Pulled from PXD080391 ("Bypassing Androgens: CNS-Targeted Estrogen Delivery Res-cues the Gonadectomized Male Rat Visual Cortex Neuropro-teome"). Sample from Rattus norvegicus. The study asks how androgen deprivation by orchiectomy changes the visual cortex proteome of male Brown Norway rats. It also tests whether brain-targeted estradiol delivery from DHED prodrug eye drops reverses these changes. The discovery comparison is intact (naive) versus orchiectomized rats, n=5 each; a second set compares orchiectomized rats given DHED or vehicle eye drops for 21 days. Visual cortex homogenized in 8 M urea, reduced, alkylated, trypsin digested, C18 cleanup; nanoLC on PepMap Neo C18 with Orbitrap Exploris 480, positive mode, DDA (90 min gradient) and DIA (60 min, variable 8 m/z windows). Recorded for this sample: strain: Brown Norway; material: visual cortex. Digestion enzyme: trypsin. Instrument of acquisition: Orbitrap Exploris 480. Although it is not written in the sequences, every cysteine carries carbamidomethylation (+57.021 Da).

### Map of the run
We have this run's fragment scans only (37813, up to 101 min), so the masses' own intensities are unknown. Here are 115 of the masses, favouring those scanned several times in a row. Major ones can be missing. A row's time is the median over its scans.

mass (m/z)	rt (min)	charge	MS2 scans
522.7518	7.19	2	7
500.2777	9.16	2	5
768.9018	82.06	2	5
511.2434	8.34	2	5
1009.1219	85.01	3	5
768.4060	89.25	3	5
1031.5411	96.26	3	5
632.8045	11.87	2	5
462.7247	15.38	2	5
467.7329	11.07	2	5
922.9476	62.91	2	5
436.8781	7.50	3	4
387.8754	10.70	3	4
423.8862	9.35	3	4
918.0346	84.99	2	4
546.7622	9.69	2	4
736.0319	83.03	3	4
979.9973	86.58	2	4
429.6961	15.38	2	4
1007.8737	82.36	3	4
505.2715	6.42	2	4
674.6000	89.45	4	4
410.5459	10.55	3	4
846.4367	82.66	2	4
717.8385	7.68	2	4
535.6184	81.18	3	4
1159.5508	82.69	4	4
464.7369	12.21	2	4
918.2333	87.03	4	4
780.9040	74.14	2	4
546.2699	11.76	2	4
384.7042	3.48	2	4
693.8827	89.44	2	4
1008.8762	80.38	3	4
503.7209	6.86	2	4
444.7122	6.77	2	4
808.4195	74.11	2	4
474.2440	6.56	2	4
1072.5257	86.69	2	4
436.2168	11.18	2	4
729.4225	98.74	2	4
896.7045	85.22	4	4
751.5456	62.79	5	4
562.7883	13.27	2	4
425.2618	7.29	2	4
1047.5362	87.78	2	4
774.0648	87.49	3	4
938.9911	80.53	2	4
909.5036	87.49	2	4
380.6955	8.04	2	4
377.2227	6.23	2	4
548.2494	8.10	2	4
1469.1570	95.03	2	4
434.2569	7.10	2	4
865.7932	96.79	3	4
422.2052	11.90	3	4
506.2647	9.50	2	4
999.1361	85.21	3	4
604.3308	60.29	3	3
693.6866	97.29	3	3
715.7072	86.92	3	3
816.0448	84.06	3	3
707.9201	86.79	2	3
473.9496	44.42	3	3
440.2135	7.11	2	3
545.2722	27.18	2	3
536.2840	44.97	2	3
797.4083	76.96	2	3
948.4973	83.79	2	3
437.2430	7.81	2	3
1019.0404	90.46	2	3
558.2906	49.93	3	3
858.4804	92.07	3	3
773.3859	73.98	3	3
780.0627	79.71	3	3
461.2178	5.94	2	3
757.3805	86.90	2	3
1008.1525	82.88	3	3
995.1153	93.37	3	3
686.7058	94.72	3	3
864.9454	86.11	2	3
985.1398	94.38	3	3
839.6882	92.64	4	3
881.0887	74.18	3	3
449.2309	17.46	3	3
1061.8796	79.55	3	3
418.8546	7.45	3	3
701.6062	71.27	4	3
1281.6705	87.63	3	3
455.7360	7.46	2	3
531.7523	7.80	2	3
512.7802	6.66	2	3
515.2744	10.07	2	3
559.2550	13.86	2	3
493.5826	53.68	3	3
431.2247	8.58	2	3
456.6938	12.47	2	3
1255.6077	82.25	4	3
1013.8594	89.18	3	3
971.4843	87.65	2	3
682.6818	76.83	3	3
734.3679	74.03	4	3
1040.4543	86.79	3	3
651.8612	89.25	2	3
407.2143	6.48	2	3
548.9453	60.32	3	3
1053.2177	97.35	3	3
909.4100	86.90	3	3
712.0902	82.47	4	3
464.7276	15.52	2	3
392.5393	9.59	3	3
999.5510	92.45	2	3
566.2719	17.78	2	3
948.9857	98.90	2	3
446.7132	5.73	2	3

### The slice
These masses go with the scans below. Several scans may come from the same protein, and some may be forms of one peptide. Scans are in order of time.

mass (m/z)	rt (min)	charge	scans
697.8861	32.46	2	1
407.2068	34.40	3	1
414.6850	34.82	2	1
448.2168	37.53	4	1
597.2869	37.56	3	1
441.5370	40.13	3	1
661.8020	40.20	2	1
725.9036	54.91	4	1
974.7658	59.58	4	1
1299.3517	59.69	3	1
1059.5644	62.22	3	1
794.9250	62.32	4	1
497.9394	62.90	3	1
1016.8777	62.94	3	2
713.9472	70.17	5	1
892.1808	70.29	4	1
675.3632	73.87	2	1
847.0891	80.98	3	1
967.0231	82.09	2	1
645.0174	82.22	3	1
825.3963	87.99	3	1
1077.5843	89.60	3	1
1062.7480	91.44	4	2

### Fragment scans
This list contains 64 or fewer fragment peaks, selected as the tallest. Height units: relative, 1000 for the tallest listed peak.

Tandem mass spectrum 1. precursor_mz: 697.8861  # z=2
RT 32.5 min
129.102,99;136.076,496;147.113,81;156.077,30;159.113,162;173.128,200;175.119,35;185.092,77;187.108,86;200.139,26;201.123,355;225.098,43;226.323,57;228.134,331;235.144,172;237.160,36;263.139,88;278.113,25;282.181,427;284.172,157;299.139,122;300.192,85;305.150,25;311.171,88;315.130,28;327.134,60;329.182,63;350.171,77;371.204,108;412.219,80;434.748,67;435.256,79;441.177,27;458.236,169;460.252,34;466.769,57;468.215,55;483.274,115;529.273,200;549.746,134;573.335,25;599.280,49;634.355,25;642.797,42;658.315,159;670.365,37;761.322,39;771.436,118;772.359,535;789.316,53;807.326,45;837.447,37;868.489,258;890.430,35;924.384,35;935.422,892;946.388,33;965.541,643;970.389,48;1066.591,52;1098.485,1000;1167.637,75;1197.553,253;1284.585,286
Peak identities: 147.11: y1, 460.25: y4, 573.34: y5, 771.44: y7, 868.49: y8, 434.75: y8²⁺, 965.54: y9, 483.27: y9²⁺, 1066.59: y10, 1167.64: y11, 228.13: b2, 329.18: b3, 129.10: y1-H2O, 311.17: b3-H2O, 412.22: b4-H2O, 200.14: a2, 634.36: internal-PPPTIQ
Candidate: VQTTPPPTIQGQK (99%)

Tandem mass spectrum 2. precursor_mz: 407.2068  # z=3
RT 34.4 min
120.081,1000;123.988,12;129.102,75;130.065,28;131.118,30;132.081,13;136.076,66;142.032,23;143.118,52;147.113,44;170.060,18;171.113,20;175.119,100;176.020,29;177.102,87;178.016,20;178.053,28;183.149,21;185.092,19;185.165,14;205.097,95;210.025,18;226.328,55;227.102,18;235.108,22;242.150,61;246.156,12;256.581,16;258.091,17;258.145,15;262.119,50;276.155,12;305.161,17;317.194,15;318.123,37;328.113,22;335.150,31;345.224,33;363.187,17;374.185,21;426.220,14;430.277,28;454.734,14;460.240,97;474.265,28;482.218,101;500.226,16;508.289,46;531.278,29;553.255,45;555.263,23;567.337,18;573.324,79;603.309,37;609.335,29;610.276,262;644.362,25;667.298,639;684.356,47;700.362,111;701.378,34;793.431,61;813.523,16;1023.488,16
Peak identities: 175.12: y1, 246.16: y2, 317.19: y3, 430.28: y4, 567.34: y5, 793.43: y7, 454.73: y8²⁺, 1023.49: y9, 374.19: y10³⁺
Candidate: VPDDPEHLAAR (90%)
Probably co-isolated: FGGAFCR (2+), giving 205.10: b2, 262.12: b3, 335.15: y2, 482.22: y3, 553.26: y4, 610.28: y5, 667.30: y6

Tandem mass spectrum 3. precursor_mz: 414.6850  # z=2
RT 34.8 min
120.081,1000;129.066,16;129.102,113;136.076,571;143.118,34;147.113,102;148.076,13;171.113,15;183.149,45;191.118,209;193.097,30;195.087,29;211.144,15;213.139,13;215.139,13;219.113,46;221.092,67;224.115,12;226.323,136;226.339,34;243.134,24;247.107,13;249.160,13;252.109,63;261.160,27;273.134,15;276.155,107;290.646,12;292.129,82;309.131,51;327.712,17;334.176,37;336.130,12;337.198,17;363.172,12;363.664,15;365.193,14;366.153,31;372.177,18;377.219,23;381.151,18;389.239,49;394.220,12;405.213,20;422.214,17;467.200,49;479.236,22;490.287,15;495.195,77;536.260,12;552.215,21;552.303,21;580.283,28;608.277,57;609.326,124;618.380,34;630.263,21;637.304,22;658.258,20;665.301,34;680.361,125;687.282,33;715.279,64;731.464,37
Peak identities: 147.11: y1, 195.09: b2, 252.11: b3, 309.13: b4, 366.15: b5, 129.10: y1-H2O, 224.12: a3
Candidate: HGGGGGDSGK (90%)
Probably co-isolated: FAGYIEK (2+), giving 219.11: b2, 276.16: y2, 389.24: y3, 552.30: y4, 609.33: y5, 680.36: y6

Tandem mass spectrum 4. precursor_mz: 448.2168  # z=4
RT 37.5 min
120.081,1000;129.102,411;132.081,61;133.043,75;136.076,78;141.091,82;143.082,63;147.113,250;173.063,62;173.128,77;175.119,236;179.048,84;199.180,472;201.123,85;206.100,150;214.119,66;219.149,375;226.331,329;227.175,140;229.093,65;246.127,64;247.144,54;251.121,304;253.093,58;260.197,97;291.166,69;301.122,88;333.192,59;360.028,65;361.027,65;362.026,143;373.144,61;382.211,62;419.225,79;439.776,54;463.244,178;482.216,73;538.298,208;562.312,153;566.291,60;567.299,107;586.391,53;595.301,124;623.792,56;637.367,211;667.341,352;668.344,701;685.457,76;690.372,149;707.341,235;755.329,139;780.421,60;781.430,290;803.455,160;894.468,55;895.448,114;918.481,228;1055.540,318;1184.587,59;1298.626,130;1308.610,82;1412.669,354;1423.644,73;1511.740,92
Peak identities: 175.12: y1, 463.24: y3, 562.31: y4, 690.37: y5, 803.46: y6, 918.48: y7, 1055.54: y8, 1184.59: y9, 1298.63: y10, 1412.67: y11, 1511.74: y12, 251.12: a2, 120.08: Imm-F, 133.04: Imm-C(cam)
Candidate: MFVNNEHDLQVCKR (99%)
Probably co-isolated: ILTFQGSK (2+), giving 147.11: y1, 227.18: b2, 291.17: y3, 419.23: y4, 566.29: y5, 667.34: y6, 780.42: y7

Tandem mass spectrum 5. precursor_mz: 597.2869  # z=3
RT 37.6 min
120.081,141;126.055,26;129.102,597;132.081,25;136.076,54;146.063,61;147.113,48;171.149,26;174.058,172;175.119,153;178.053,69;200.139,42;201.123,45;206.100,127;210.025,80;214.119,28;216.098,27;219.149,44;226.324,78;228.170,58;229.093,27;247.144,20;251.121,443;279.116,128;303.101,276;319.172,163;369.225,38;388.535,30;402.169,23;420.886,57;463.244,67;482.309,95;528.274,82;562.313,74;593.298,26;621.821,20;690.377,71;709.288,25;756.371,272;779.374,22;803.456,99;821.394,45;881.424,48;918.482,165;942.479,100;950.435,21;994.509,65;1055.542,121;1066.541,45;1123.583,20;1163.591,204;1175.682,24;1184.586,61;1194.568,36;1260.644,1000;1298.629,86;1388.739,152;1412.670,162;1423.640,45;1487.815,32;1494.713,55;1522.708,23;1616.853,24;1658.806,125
The same neutral mass as scan 4, at another charge and at about the same time. The peaks in common include that scan's y4, y5, y6, y7, y8, y9, y10 and y11.
Peak identities: 175.12: y1, 463.24: y3, 562.31: y4, 690.38: y5, 803.46: y6, 918.48: y7, 1055.54: y8, 528.27: y8²⁺, 1184.59: y9, 1298.63: y10, 1412.67: y11, 756.37: y12²⁺, 1658.81: y13, 279.12: b2, 1494.71: y12-NH3, 821.39: y13-NH3²⁺, 251.12: a2, 120.08: Imm-F
Candidate: MFVNNEHDLQVCKR (99%)

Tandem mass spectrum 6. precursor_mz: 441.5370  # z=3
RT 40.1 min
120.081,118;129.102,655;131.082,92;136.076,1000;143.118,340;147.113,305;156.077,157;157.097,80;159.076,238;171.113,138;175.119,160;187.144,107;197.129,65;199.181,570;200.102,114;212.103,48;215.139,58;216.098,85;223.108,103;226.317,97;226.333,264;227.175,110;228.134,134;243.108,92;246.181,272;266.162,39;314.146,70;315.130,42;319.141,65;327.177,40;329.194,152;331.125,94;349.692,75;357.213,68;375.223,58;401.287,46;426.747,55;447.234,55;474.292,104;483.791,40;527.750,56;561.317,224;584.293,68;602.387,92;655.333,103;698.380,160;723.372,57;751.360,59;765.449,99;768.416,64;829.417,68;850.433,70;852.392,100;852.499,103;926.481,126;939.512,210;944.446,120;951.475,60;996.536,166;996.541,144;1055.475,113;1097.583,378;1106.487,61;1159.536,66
Peak identities: 175.12: y1, 401.29: y3, 561.32: y4, 698.38: y5, 349.69: y5²⁺, 829.42: y6, 944.45: y7, 1159.54: y9, 1055.48: y8-NH3, 527.75: y8-H2O²⁺, 223.11: a2, 331.13: internal-SQD, 136.08: Imm-Y
Candidate: YSQDMHCLIR (99%)
Probably co-isolated: LLTGSSYKVEVK (3+), giving 147.11: y1, 227.18: b2, 246.18: y2, 375.22: y3, 474.29: y4, 602.39: y5, 765.45: y6, 939.51: y8, 996.54: y9, 1097.58: y10

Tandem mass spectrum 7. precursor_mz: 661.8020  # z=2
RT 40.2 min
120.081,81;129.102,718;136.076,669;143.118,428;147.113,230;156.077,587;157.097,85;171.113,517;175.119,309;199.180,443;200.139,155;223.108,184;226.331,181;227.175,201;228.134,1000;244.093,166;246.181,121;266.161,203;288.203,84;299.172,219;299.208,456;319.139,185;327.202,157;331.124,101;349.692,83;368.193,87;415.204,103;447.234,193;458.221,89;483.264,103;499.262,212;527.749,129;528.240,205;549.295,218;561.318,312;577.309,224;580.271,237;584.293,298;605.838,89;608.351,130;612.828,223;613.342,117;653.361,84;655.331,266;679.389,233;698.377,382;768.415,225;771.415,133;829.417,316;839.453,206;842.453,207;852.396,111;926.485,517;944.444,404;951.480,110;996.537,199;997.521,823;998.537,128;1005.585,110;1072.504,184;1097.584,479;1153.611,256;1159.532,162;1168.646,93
Same neutral mass as scan 6, in a different charge state and at about the same time. Shared peaks include that scan's y1, y4, y5, y5²⁺, y6, y7 and y9.
Peak identities: 175.12: y1, 288.20: y2, 561.32: y4, 698.38: y5, 349.69: y5²⁺, 829.42: y6, 944.44: y7, 1072.50: y8, 1159.53: y9, 580.27: y9²⁺, 527.75: y8-H2O²⁺, 528.24: y8-NH3²⁺, 223.11: a2, 331.12: internal-SQD, 136.08: Imm-Y
Candidate: YSQDMHCLIR (99%)

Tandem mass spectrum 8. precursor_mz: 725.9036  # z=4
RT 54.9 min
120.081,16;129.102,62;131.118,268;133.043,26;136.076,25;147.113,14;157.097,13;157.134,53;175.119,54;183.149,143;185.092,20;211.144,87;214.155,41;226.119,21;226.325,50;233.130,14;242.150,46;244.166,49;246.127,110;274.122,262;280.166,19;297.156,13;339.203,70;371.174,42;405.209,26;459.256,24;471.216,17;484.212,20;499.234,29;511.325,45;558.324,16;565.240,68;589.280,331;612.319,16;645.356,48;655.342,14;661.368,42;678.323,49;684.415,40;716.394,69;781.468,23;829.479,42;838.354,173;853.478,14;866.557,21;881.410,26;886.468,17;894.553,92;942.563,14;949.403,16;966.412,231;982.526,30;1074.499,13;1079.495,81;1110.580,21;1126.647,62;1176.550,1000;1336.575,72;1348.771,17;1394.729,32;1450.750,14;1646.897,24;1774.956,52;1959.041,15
Peak identities: 147.11: y1, 244.17: y2, 459.26: y4, 558.32: y5, 645.36: y6, 716.39: y7, 829.48: y8, 942.56: y9, 1126.65: y11, 684.42: b6, 781.47: b7, 894.55: b8, 1348.77: b13, 1646.90: b16, 1774.96: b17, 1959.04: b19, 129.10: y1-H2O, 866.56: a8
Candidate: KRATVQPLPQATGPSNQPSLLASVSQPK (90%)

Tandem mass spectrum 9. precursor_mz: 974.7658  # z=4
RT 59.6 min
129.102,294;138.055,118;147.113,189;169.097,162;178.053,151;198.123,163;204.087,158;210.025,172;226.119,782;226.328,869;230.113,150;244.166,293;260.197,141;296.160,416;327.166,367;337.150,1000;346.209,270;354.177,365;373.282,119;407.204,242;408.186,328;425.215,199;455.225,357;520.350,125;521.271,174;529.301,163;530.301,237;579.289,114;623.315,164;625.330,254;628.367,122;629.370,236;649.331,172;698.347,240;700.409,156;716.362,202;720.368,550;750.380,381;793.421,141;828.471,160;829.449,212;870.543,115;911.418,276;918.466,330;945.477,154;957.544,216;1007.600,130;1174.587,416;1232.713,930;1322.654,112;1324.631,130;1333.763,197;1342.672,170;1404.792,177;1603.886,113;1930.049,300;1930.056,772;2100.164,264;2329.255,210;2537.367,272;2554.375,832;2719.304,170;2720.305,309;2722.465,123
Peak identities: 147.11: y1, 260.20: y2, 373.28: y3, 870.54: y7, 1007.60: y8, 1232.71: y10, 1333.76: y11, 1404.79: y12, 1603.89: y14, 1930.05: y17, 2100.16: y19, 2329.26: y21, 2554.38: y23, 2722.47: y25, 226.12: b2, 354.18: b3, 425.22: b4, 720.37: b7, 945.48: b9, 1174.59: b11, 1342.67: b13, 129.10: y1-H2O, 2537.37: y23-NH3, 337.15: b3-NH3, 407.20: b4-H2O, 408.19: b4-NH3, 198.12: a2, 169.10: internal-AP, 230.11: internal-QT, 296.16: internal-PPT, 327.17: internal-TPQ, 455.23: internal-TPQQ, 521.27: internal-PPTPQ, 623.32: internal-PQQTPA, 625.33: internal-PQTQGL, 649.33: internal-PPTPQQ
Candidate: QPQAPPTPQQTPAPQTQGLPTQAQATPQHQQQLLLK (99%)

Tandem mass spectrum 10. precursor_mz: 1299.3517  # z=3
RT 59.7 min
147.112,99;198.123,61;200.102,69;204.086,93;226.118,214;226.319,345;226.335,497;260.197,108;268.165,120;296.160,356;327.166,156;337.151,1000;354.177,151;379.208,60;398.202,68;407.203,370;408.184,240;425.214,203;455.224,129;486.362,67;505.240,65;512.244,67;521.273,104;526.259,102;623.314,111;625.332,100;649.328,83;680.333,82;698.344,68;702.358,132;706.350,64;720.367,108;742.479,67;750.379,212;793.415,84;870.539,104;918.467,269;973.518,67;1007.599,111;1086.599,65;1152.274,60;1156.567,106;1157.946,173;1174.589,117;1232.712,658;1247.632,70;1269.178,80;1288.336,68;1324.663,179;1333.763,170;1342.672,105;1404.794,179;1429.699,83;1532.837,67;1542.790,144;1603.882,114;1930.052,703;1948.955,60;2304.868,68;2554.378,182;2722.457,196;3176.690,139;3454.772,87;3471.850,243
Same neutral mass as scan 9, in a different charge state and at about the same time. Recurring here: scan 9's y8, y10, y11, y12, y14, y17, y23 and y25.
Peak identities: 147.11: y1, 260.20: y2, 486.36: y4, 742.48: y6, 870.54: y7, 1007.60: y8, 1232.71: y10, 1333.76: y11, 1404.79: y12, 1603.88: y14, 1930.05: y17, 2554.38: y23, 2722.46: y25, 3176.69: y29, 3471.85: y32, 226.12: b2, 354.18: b3, 425.21: b4, 720.37: b7, 1174.59: b11, 1342.67: b13, 1269.18: y23-NH3²⁺, 3454.77: y32-NH3, 337.15: b3-NH3, 407.20: b4-H2O, 408.18: b4-NH3, 505.24: b5-NH3, 702.36: b7-H2O, 1156.57: b11-H2O, 1324.66: b13-H2O, 198.12: a2, 200.10: internal-QA, 268.17: internal-GLP, 296.16: internal-PPT, 327.17: internal-TPQ, 398.20: internal-QTPA, 455.22: internal-TPQQ, 512.24: internal-PQTQG, 521.27: internal-PPTPQ, 526.26: internal-PTQAQ, 623.31: internal-PQQTPA, 625.33: internal-PQTQGL, 649.33: internal-PPTPQQ
Candidate: QPQAPPTPQQTPAPQTQGLPTQAQATPQHQQQLLLK (99%)

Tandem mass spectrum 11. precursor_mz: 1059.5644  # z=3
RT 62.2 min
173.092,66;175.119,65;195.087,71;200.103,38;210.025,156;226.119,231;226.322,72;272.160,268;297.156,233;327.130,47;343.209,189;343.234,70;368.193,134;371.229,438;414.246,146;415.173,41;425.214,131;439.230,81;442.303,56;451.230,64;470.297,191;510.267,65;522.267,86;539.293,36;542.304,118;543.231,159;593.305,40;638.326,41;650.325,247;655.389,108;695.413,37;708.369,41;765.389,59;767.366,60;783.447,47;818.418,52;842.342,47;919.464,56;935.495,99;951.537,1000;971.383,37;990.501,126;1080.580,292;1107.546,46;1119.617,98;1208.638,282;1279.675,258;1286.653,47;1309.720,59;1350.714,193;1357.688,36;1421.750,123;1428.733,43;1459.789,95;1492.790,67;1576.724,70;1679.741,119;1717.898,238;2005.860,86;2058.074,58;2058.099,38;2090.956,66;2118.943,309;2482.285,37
Peak identities: 175.12: y1, 343.21: y3, 414.25: y4, 542.30: y5, 655.39: y6, 783.45: y7, 951.54: y9, 1080.58: y10, 1208.64: y11, 1279.68: y12, 1350.71: y13, 1421.75: y14, 1492.79: y15, 1717.90: y17, 2058.07: y21, 2482.29: y25, 173.09: b2, 272.16: b3, 371.23: b4, 470.30: b5, 695.41: b7, 1119.62: b11, 1459.79: b15, 343.23: a4, 442.30: a5, 200.10: internal-QA, 226.12: internal-PQ, 297.16: internal-PQA, 368.19: internal-AQPA, 425.21: internal-QPQA, 439.23: internal-PQAAA, 451.23: internal-PQPQ, 510.27: internal-PQAAAA, 522.27: internal-PQPQA, 593.31: internal-PQAQPA, 650.33: internal-PQPQAQ
Candidate: TAVVVPQPQAQPATAPQAAAAQEPAQIQAPAR (99%)

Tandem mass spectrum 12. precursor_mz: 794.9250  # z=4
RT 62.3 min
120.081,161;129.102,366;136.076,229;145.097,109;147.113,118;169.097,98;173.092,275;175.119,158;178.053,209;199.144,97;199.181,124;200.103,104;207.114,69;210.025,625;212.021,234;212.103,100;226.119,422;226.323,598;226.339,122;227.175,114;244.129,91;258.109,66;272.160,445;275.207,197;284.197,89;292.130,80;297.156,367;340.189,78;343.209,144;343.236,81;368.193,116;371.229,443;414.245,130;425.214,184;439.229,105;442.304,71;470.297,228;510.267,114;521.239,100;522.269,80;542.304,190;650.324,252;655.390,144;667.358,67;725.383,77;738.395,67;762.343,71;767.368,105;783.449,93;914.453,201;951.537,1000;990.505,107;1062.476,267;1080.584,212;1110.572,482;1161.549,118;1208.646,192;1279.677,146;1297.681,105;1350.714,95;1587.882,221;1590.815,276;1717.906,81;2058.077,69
The same neutral mass as scan 11, in a different charge state and at about the same time. Recurring here: that scan's y7, y9, y10, y11, y12, y13, y17 and y21.
Peak identities: 175.12: y1, 343.21: y3, 414.25: y4, 542.30: y5, 655.39: y6, 783.45: y7, 951.54: y9, 1080.58: y10, 1208.65: y11, 1279.68: y12, 1350.71: y13, 1717.91: y17, 2058.08: y21, 173.09: b2, 272.16: b3, 371.23: b4, 470.30: b5, 145.10: a2, 343.24: a4, 442.30: a5, 226.12: internal-ATA-H2O, 244.13: internal-ATA, 297.16: internal-PQA, 368.19: internal-AQPA, 425.21: internal-QPQA, 439.23: internal-PQAAA, 510.27: internal-PQAAAA, 522.27: internal-PQPQA, 650.32: internal-PQPQAQ
Candidate: TAVVVPQPQAQPATAPQAAAAQEPAQIQAPAR (99%)

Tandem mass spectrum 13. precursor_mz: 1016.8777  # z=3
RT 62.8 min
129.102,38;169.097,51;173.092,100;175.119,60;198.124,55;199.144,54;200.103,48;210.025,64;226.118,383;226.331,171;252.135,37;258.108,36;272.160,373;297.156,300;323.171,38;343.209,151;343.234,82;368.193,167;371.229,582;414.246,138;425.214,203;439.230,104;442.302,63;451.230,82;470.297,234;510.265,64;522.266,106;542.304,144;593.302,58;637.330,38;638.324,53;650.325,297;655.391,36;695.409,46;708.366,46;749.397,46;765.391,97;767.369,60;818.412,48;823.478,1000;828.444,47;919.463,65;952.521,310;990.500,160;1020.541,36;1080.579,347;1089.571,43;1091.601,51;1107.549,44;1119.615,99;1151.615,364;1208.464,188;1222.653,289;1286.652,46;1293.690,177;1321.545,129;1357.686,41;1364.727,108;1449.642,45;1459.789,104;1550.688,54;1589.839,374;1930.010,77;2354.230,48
Peak identities: 175.12: y1, 343.21: y3, 414.25: y4, 542.30: y5, 655.39: y6, 823.48: y8, 952.52: y9, 1080.58: y10, 1151.62: y11, 1222.65: y12, 1293.69: y13, 1364.73: y14, 1589.84: y16, 1930.01: y20, 2354.23: y24, 173.09: b2, 272.16: b3, 371.23: b4, 470.30: b5, 695.41: b7, 1119.62: b11, 1459.79: b15, 1020.54: y21-H2O²⁺, 343.23: a4, 442.30: a5, 169.10: internal-PA, 198.12: internal-PQ-CO, 199.14: internal-VV, 200.10: internal-QA, 226.12: internal-PQ, 258.11: internal-QE, 297.16: internal-PQA, 323.17: internal-PQP, 368.19: internal-AQPA, 425.21: internal-QPQA, 439.23: internal-PQAAA, 451.23: internal-PQPQ, 510.27: internal-PQAAAA, 522.27: internal-PQPQA, 593.30: internal-PQAQPA, 650.33: internal-PQPQAQ
Candidate: TAVVVPQPQAQPATAPQAAAAQEPAIQAPAR (99%)

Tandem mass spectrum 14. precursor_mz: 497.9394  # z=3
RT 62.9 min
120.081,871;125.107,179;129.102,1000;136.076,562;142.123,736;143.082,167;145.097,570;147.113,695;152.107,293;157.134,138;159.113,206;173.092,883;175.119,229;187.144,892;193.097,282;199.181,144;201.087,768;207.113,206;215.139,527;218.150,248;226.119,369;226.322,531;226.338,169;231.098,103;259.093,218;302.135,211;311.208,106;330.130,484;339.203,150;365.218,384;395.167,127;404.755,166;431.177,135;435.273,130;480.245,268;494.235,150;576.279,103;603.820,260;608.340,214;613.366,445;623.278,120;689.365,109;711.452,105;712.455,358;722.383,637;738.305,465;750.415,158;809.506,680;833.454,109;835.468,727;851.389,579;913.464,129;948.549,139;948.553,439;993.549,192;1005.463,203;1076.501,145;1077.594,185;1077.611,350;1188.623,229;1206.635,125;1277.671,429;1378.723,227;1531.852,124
Peak identities: 147.11: y1, 218.15: y2, 365.22: y3, 480.25: y4, 608.34: y5, 722.38: y6, 835.47: y7, 948.55: y8, 1077.59: y9, 1206.64: y10, 603.82: y10²⁺, 1277.67: y11, 1378.72: y12, 215.14: b2, 129.10: y1-H2O, 1188.62: y10-H2O, 187.14: a2, 302.14: internal-TAE, 330.13: internal-AEE, 431.18: internal-TAEE, 120.08: Imm-F
Candidate: LTAEELLNKDFAK (99%)

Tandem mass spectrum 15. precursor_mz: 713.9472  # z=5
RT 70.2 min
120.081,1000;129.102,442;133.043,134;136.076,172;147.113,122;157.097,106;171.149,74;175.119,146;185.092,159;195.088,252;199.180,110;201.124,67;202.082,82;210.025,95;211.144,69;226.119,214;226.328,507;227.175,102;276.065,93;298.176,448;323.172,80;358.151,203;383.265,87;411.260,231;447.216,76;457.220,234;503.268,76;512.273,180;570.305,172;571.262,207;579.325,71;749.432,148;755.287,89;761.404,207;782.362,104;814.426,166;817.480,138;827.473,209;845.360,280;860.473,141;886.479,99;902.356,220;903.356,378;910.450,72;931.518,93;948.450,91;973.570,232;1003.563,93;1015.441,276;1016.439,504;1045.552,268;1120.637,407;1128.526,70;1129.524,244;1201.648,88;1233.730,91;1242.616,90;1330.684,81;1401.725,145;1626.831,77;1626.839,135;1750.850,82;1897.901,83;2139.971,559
Peak identities: 147.11: y1, 761.40: y6, 860.47: y7, 931.52: y8, 1045.55: y9, 1201.65: y11, 1330.68: y12, 1401.73: y13, 1626.83: y15, 195.09: b2, 358.15: b3, 457.22: b4, 570.31: b5, 845.36: b7, 129.10: y1-H2O, 120.08: Imm-F, 133.04: Imm-C(cam), 136.08: Imm-Y
Candidate: GHYVLCDFGSATNKFQNPQAEGVNAVEDEIKK (90%)

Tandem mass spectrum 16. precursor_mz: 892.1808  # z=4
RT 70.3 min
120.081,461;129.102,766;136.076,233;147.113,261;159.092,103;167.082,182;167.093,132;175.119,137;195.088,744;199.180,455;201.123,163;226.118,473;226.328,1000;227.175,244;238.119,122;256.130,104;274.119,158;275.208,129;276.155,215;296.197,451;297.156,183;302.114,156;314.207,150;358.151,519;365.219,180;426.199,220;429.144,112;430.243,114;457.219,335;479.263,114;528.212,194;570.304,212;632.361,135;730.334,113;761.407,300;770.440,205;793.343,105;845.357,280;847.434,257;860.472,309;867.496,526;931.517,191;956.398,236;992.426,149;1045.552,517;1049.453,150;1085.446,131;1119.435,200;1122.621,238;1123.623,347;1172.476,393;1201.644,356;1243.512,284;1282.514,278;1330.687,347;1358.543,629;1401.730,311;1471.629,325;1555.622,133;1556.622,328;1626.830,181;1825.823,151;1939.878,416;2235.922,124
The same neutral mass as scan 15, at another charge and at about the same time. The peaks in common include that scan's y6, y7, y8, y9, y11, y12, y13 and y15.
Peak identities: 147.11: y1, 275.21: y2, 632.36: y5, 761.41: y6, 860.47: y7, 931.52: y8, 1045.55: y9, 1201.64: y11, 1330.69: y12, 1401.73: y13, 1626.83: y15, 195.09: b2, 358.15: b3, 457.22: b4, 570.30: b5, 730.33: b6, 845.36: b7, 992.43: b8, 1049.45: b9, 1825.82: b16, 1939.88: b17, 129.10: y1-H2O, 167.09: a2, 297.16: internal-PQA, 426.20: internal-PQAE, 120.08: Imm-F, 136.08: Imm-Y
Candidate: GHYVLCDFGSATNKFQNPQAEGVNAVEDEIKK (99%)
Probably co-isolated: VTLLDASEYECEVEK (2+), giving 201.12: b2, 276.16: y2, 314.21: b3, 793.34: y6, 956.40: y7, 1085.45: y8, 1172.48: y9, 1243.51: y10, 1358.54: y11, 1471.63: y12

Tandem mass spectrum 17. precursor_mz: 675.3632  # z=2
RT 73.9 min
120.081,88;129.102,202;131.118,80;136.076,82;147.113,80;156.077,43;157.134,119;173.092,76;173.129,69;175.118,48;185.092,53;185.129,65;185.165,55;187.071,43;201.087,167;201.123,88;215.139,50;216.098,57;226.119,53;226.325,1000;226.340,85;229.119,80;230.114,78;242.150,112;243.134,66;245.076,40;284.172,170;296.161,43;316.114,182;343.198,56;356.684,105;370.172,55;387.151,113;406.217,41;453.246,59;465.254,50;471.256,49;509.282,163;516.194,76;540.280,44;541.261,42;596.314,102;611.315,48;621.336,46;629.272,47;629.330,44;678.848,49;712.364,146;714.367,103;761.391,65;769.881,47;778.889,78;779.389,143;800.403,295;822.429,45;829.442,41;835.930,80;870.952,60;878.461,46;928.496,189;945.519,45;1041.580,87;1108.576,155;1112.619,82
Peak identities: 175.12: y1, 761.39: y6, 945.52: y8, 1108.58: y9, 242.15: b2, 928.50: y8-NH3, 136.08: Imm-Y
Candidate: LQYAIISEAWR (60%)
Probably co-isolated: QTLQSATVEAIEADEAIKGFSPQHK (4+), giving 147.11: y1, 230.11: b2, 284.17: y2, 343.20: b3, 471.26: b4, 509.28: y4, 596.31: y5, 800.40: y7, 829.44: b8, 1041.58: y9, 1112.62: y10

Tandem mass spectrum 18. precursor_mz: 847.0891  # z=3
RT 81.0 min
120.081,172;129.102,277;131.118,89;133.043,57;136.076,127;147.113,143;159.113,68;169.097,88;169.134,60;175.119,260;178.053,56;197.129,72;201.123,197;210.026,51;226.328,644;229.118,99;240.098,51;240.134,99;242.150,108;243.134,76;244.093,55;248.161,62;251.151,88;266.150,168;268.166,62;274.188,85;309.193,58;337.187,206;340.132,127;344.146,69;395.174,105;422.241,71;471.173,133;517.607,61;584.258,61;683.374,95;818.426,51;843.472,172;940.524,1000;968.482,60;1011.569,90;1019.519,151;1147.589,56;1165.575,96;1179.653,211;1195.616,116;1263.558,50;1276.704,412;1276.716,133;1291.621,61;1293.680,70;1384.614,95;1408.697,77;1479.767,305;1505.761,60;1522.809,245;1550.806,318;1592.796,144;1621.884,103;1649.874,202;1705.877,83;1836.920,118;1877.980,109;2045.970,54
Peak identities: no assignments
Candidate: no confident match
Seems to contain ions of: KPRPTRAEGSDVANAVLDGADCIMLSGETAKGDYPLEAVR (5+), giving 175.12: y1, 274.19: y2, 1019.52: y9, 1195.62: b11, 1479.77: b14, 1505.76: y14, 1550.81: b15, 1592.80: y15, 1649.87: b16, 1705.88: y16, 1836.92: y17, 1877.98: b18

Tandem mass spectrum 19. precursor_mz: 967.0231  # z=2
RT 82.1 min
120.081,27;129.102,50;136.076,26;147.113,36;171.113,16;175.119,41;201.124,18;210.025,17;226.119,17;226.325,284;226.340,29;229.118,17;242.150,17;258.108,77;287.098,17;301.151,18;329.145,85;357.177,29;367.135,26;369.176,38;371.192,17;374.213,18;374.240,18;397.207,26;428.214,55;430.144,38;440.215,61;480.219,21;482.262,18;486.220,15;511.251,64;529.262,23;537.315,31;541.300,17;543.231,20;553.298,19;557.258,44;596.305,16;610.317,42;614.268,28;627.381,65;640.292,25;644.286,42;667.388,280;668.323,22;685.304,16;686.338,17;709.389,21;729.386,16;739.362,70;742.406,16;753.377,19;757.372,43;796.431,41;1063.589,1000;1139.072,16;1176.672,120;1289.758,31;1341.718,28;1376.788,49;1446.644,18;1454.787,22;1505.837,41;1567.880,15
Peak identities: 175.12: y1, 374.21: y3, 667.39: y6, 796.43: y7, 1063.59: y10, 1176.67: y11, 1289.76: y12, 1376.79: y13, 1505.84: y14, 258.11: b3, 329.15: b4, 428.21: b5, 557.26: b6, 644.29: b7, 757.37: b8, 739.36: b8-H2O, 301.15: a4, 529.26: a6, 171.11: internal-AV, 201.12: internal-SL, 229.12: internal-VE, 242.15: internal-AAV, 357.18: internal-DAAV, 371.19: internal-AAVE, 397.21: internal-PGLE
Candidate: ADAAVESLIPGLEPPVAQR (99%)

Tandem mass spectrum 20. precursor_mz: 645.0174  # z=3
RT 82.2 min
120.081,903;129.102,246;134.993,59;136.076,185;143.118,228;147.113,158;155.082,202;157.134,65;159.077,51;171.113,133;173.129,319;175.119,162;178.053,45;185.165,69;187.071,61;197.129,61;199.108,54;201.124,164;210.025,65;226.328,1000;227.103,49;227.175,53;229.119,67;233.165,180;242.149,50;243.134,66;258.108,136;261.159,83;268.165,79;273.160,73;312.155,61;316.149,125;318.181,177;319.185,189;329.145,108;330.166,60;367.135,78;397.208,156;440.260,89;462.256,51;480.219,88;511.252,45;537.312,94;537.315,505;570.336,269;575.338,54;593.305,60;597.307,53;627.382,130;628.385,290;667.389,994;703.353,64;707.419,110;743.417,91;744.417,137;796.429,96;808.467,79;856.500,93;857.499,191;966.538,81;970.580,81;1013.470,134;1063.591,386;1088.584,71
The same neutral mass as scan 19, at another charge and at about the same time. Recurring here: scan 19's b3, b4, y1, y6, y7 and y10.
Peak identities: 175.12: y1, 570.34: y5, 667.39: y6, 796.43: y7, 966.54: y9, 1063.59: y10, 187.07: b2, 258.11: b3, 329.15: b4, 744.42: y14-H2O²⁺, 159.08: a2, 242.15: internal-AAV, 268.17: internal-IPG, 312.16: internal-ESL-H2O, 316.15: internal-VES, 330.17: internal-ESL, 397.21: internal-PGLE
Candidate: ADAAVESLIPGLEPPVAQR (99%)

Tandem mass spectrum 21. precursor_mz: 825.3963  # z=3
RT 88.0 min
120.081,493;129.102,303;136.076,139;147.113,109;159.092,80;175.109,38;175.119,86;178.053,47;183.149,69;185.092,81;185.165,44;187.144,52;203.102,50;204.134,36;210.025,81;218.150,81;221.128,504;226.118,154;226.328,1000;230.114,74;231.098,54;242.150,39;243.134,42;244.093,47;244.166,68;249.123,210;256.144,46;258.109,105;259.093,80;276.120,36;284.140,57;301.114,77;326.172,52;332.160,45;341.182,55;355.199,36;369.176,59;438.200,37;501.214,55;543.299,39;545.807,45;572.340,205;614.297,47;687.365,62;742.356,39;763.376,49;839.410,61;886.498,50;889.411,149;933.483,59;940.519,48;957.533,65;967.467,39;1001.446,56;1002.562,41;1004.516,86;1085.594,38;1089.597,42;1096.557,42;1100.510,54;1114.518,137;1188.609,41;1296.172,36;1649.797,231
Peak identities: 276.12: y2, 889.41: y7, 1114.52: y9, 244.09: b2, 301.11: b3, 1001.45: b9, 1100.51: b10, 258.11: y2-H2O, 259.09: y2-NH3, 120.08: Imm-F
Candidate: DQGLTEEDIVFLPQPDKCIQE (90%)

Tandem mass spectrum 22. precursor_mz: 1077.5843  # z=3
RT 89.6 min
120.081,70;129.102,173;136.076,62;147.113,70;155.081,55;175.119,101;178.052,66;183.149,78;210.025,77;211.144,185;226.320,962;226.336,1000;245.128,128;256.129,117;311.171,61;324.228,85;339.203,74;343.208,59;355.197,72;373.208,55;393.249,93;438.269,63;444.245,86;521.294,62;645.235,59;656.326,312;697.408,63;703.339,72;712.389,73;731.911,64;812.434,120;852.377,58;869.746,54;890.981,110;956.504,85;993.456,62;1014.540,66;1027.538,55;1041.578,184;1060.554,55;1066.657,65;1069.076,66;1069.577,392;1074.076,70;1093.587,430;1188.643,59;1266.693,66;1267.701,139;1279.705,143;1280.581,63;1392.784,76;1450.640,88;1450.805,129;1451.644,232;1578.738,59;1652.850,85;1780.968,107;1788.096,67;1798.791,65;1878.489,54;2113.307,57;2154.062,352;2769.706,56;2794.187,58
Peak identities: 147.11: y1, 373.21: y3, 444.25: y4, 656.33: y6, 1093.59: y10, 1450.81: y13, 1652.85: y15, 697.41: b7, 812.43: b8, 956.50: b10, 1069.58: b11, 1279.71: b13, 1392.78: b14, 1780.97: b18, 890.98: b18²⁺, 129.10: y1-H2O, 355.20: y3-H2O, 1188.64: y11-H2O, 731.91: b15-NH3²⁺, 1041.58: a11, 324.23: internal-IPL, 339.20: internal-PLQ, 438.27: internal-PLQV, 120.08: Imm-F
Candidate: RKGGQAVDSGIPLLSVSDPFIPLQVPDAPEK (90%)

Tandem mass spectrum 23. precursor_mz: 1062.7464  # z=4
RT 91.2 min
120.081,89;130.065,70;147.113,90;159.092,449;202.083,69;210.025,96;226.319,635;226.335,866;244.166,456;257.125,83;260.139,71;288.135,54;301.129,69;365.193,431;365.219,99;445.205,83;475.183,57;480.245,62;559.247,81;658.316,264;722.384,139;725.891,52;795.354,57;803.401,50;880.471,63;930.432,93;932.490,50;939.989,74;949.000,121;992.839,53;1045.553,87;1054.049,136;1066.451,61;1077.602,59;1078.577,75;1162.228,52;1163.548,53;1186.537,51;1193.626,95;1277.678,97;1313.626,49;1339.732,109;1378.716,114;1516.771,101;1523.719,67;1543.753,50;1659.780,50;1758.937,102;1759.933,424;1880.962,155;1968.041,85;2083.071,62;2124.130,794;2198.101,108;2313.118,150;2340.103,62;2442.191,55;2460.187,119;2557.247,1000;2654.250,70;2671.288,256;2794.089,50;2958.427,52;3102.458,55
Compared with scan 14, the neutral mass is about 2756.16 Da heavier. Shared peaks include scan 14's y1, y3, y4, y6, y9, y11 and y12.
Peak identities: 147.11: y1, 365.22: y3, 480.25: y4, 722.38: y6, 1077.60: y9, 1277.68: y11, 1378.72: y12, 1968.04: y17, 2083.07: y18, 2198.10: y19, 2313.12: y20, 2460.19: y21, 2557.25: y22, 2671.29: y23, 2958.43: y25, 3102.46: y27, 1659.78: y29²⁺, 445.21: b4, 559.25: b5, 658.32: b6, 930.43: b9, 2442.19: y21-H2O, 2654.25: y23-NH3, 475.18: internal-PFDD, 120.08: Imm-F, 159.09: Imm-W
Candidate: TSQQNVSNASEGSTWNPFDDDNFSKLTAEELLNKDFAK (99%)

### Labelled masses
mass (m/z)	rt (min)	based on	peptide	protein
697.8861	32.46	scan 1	VQTTPPPTIQGQK	Aak1
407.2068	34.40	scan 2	VPDDPEHLAAR	Cryl1
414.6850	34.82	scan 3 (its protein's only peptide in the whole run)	HGGGGGDSGK	Kcnc3 (rests on one peptide)
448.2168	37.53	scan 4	MFVNNEHDLQVCKR	Aak1
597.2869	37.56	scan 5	MFVNNEHDLQVCKR	Aak1
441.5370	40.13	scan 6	YSQDMHCLIR	a variant or close relative of Aak1
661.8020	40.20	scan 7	YSQDMHCLIR	a variant or close relative of Aak1
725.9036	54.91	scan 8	KRATVQPLPQATGPSNQPSLLASVSQPK	Aak1
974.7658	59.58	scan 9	QPQAPPTPQQTPAPQTQGLPTQAQATPQHQQQLLLK	Aak1
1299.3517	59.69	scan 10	QPQAPPTPQQTPAPQTQGLPTQAQATPQHQQQLLLK	Aak1
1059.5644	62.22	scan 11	TAVVVPQPQAQPATAPQAAAAQEPAQIQAPAR	a variant or close relative of Aak1
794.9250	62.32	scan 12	TAVVVPQPQAQPATAPQAAAAQEPAQIQAPAR	a variant or close relative of Aak1
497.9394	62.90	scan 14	LTAEELLNKDFAK	Aak1
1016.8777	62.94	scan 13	TAVVVPQPQAQPATAPQAAAAQEPAIQAPAR	a variant or close relative of Aak1
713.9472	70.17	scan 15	GHYVLCDFGSATNKFQNPQAEGVNAVEDEIKK	Aak1
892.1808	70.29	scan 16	GHYVLCDFGSATNKFQNPQAEGVNAVEDEIKK	Aak1
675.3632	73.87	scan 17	LQYAIISEAWR (uncertain)	Cryl1, if the peptide is right
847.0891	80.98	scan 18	unassigned	-
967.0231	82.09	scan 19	ADAAVESLIPGLEPPVAQR	Aak1
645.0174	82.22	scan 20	ADAAVESLIPGLEPPVAQR	Aak1
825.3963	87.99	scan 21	DQGLTEEDIVFLPQPDKCIQE	Ptgds
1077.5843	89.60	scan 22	RKGGQAVDSGIPLLSVSDPFIPLQVPDAPEK	Aak1
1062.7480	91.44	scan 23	TSQQNVSNASEGSTWNPFDDDNFSKLTAEELLNKDFAK	Aak1

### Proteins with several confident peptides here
- Scans 1, 4, 5, 6, 7, 8, 9, 10, 11, 12, 13, 14, 15, 16, 19, 20, 22 and 23: 12 peptides of AP2-associated protein kinase 1 (Aak1, P0C1X8) or of its close relatives.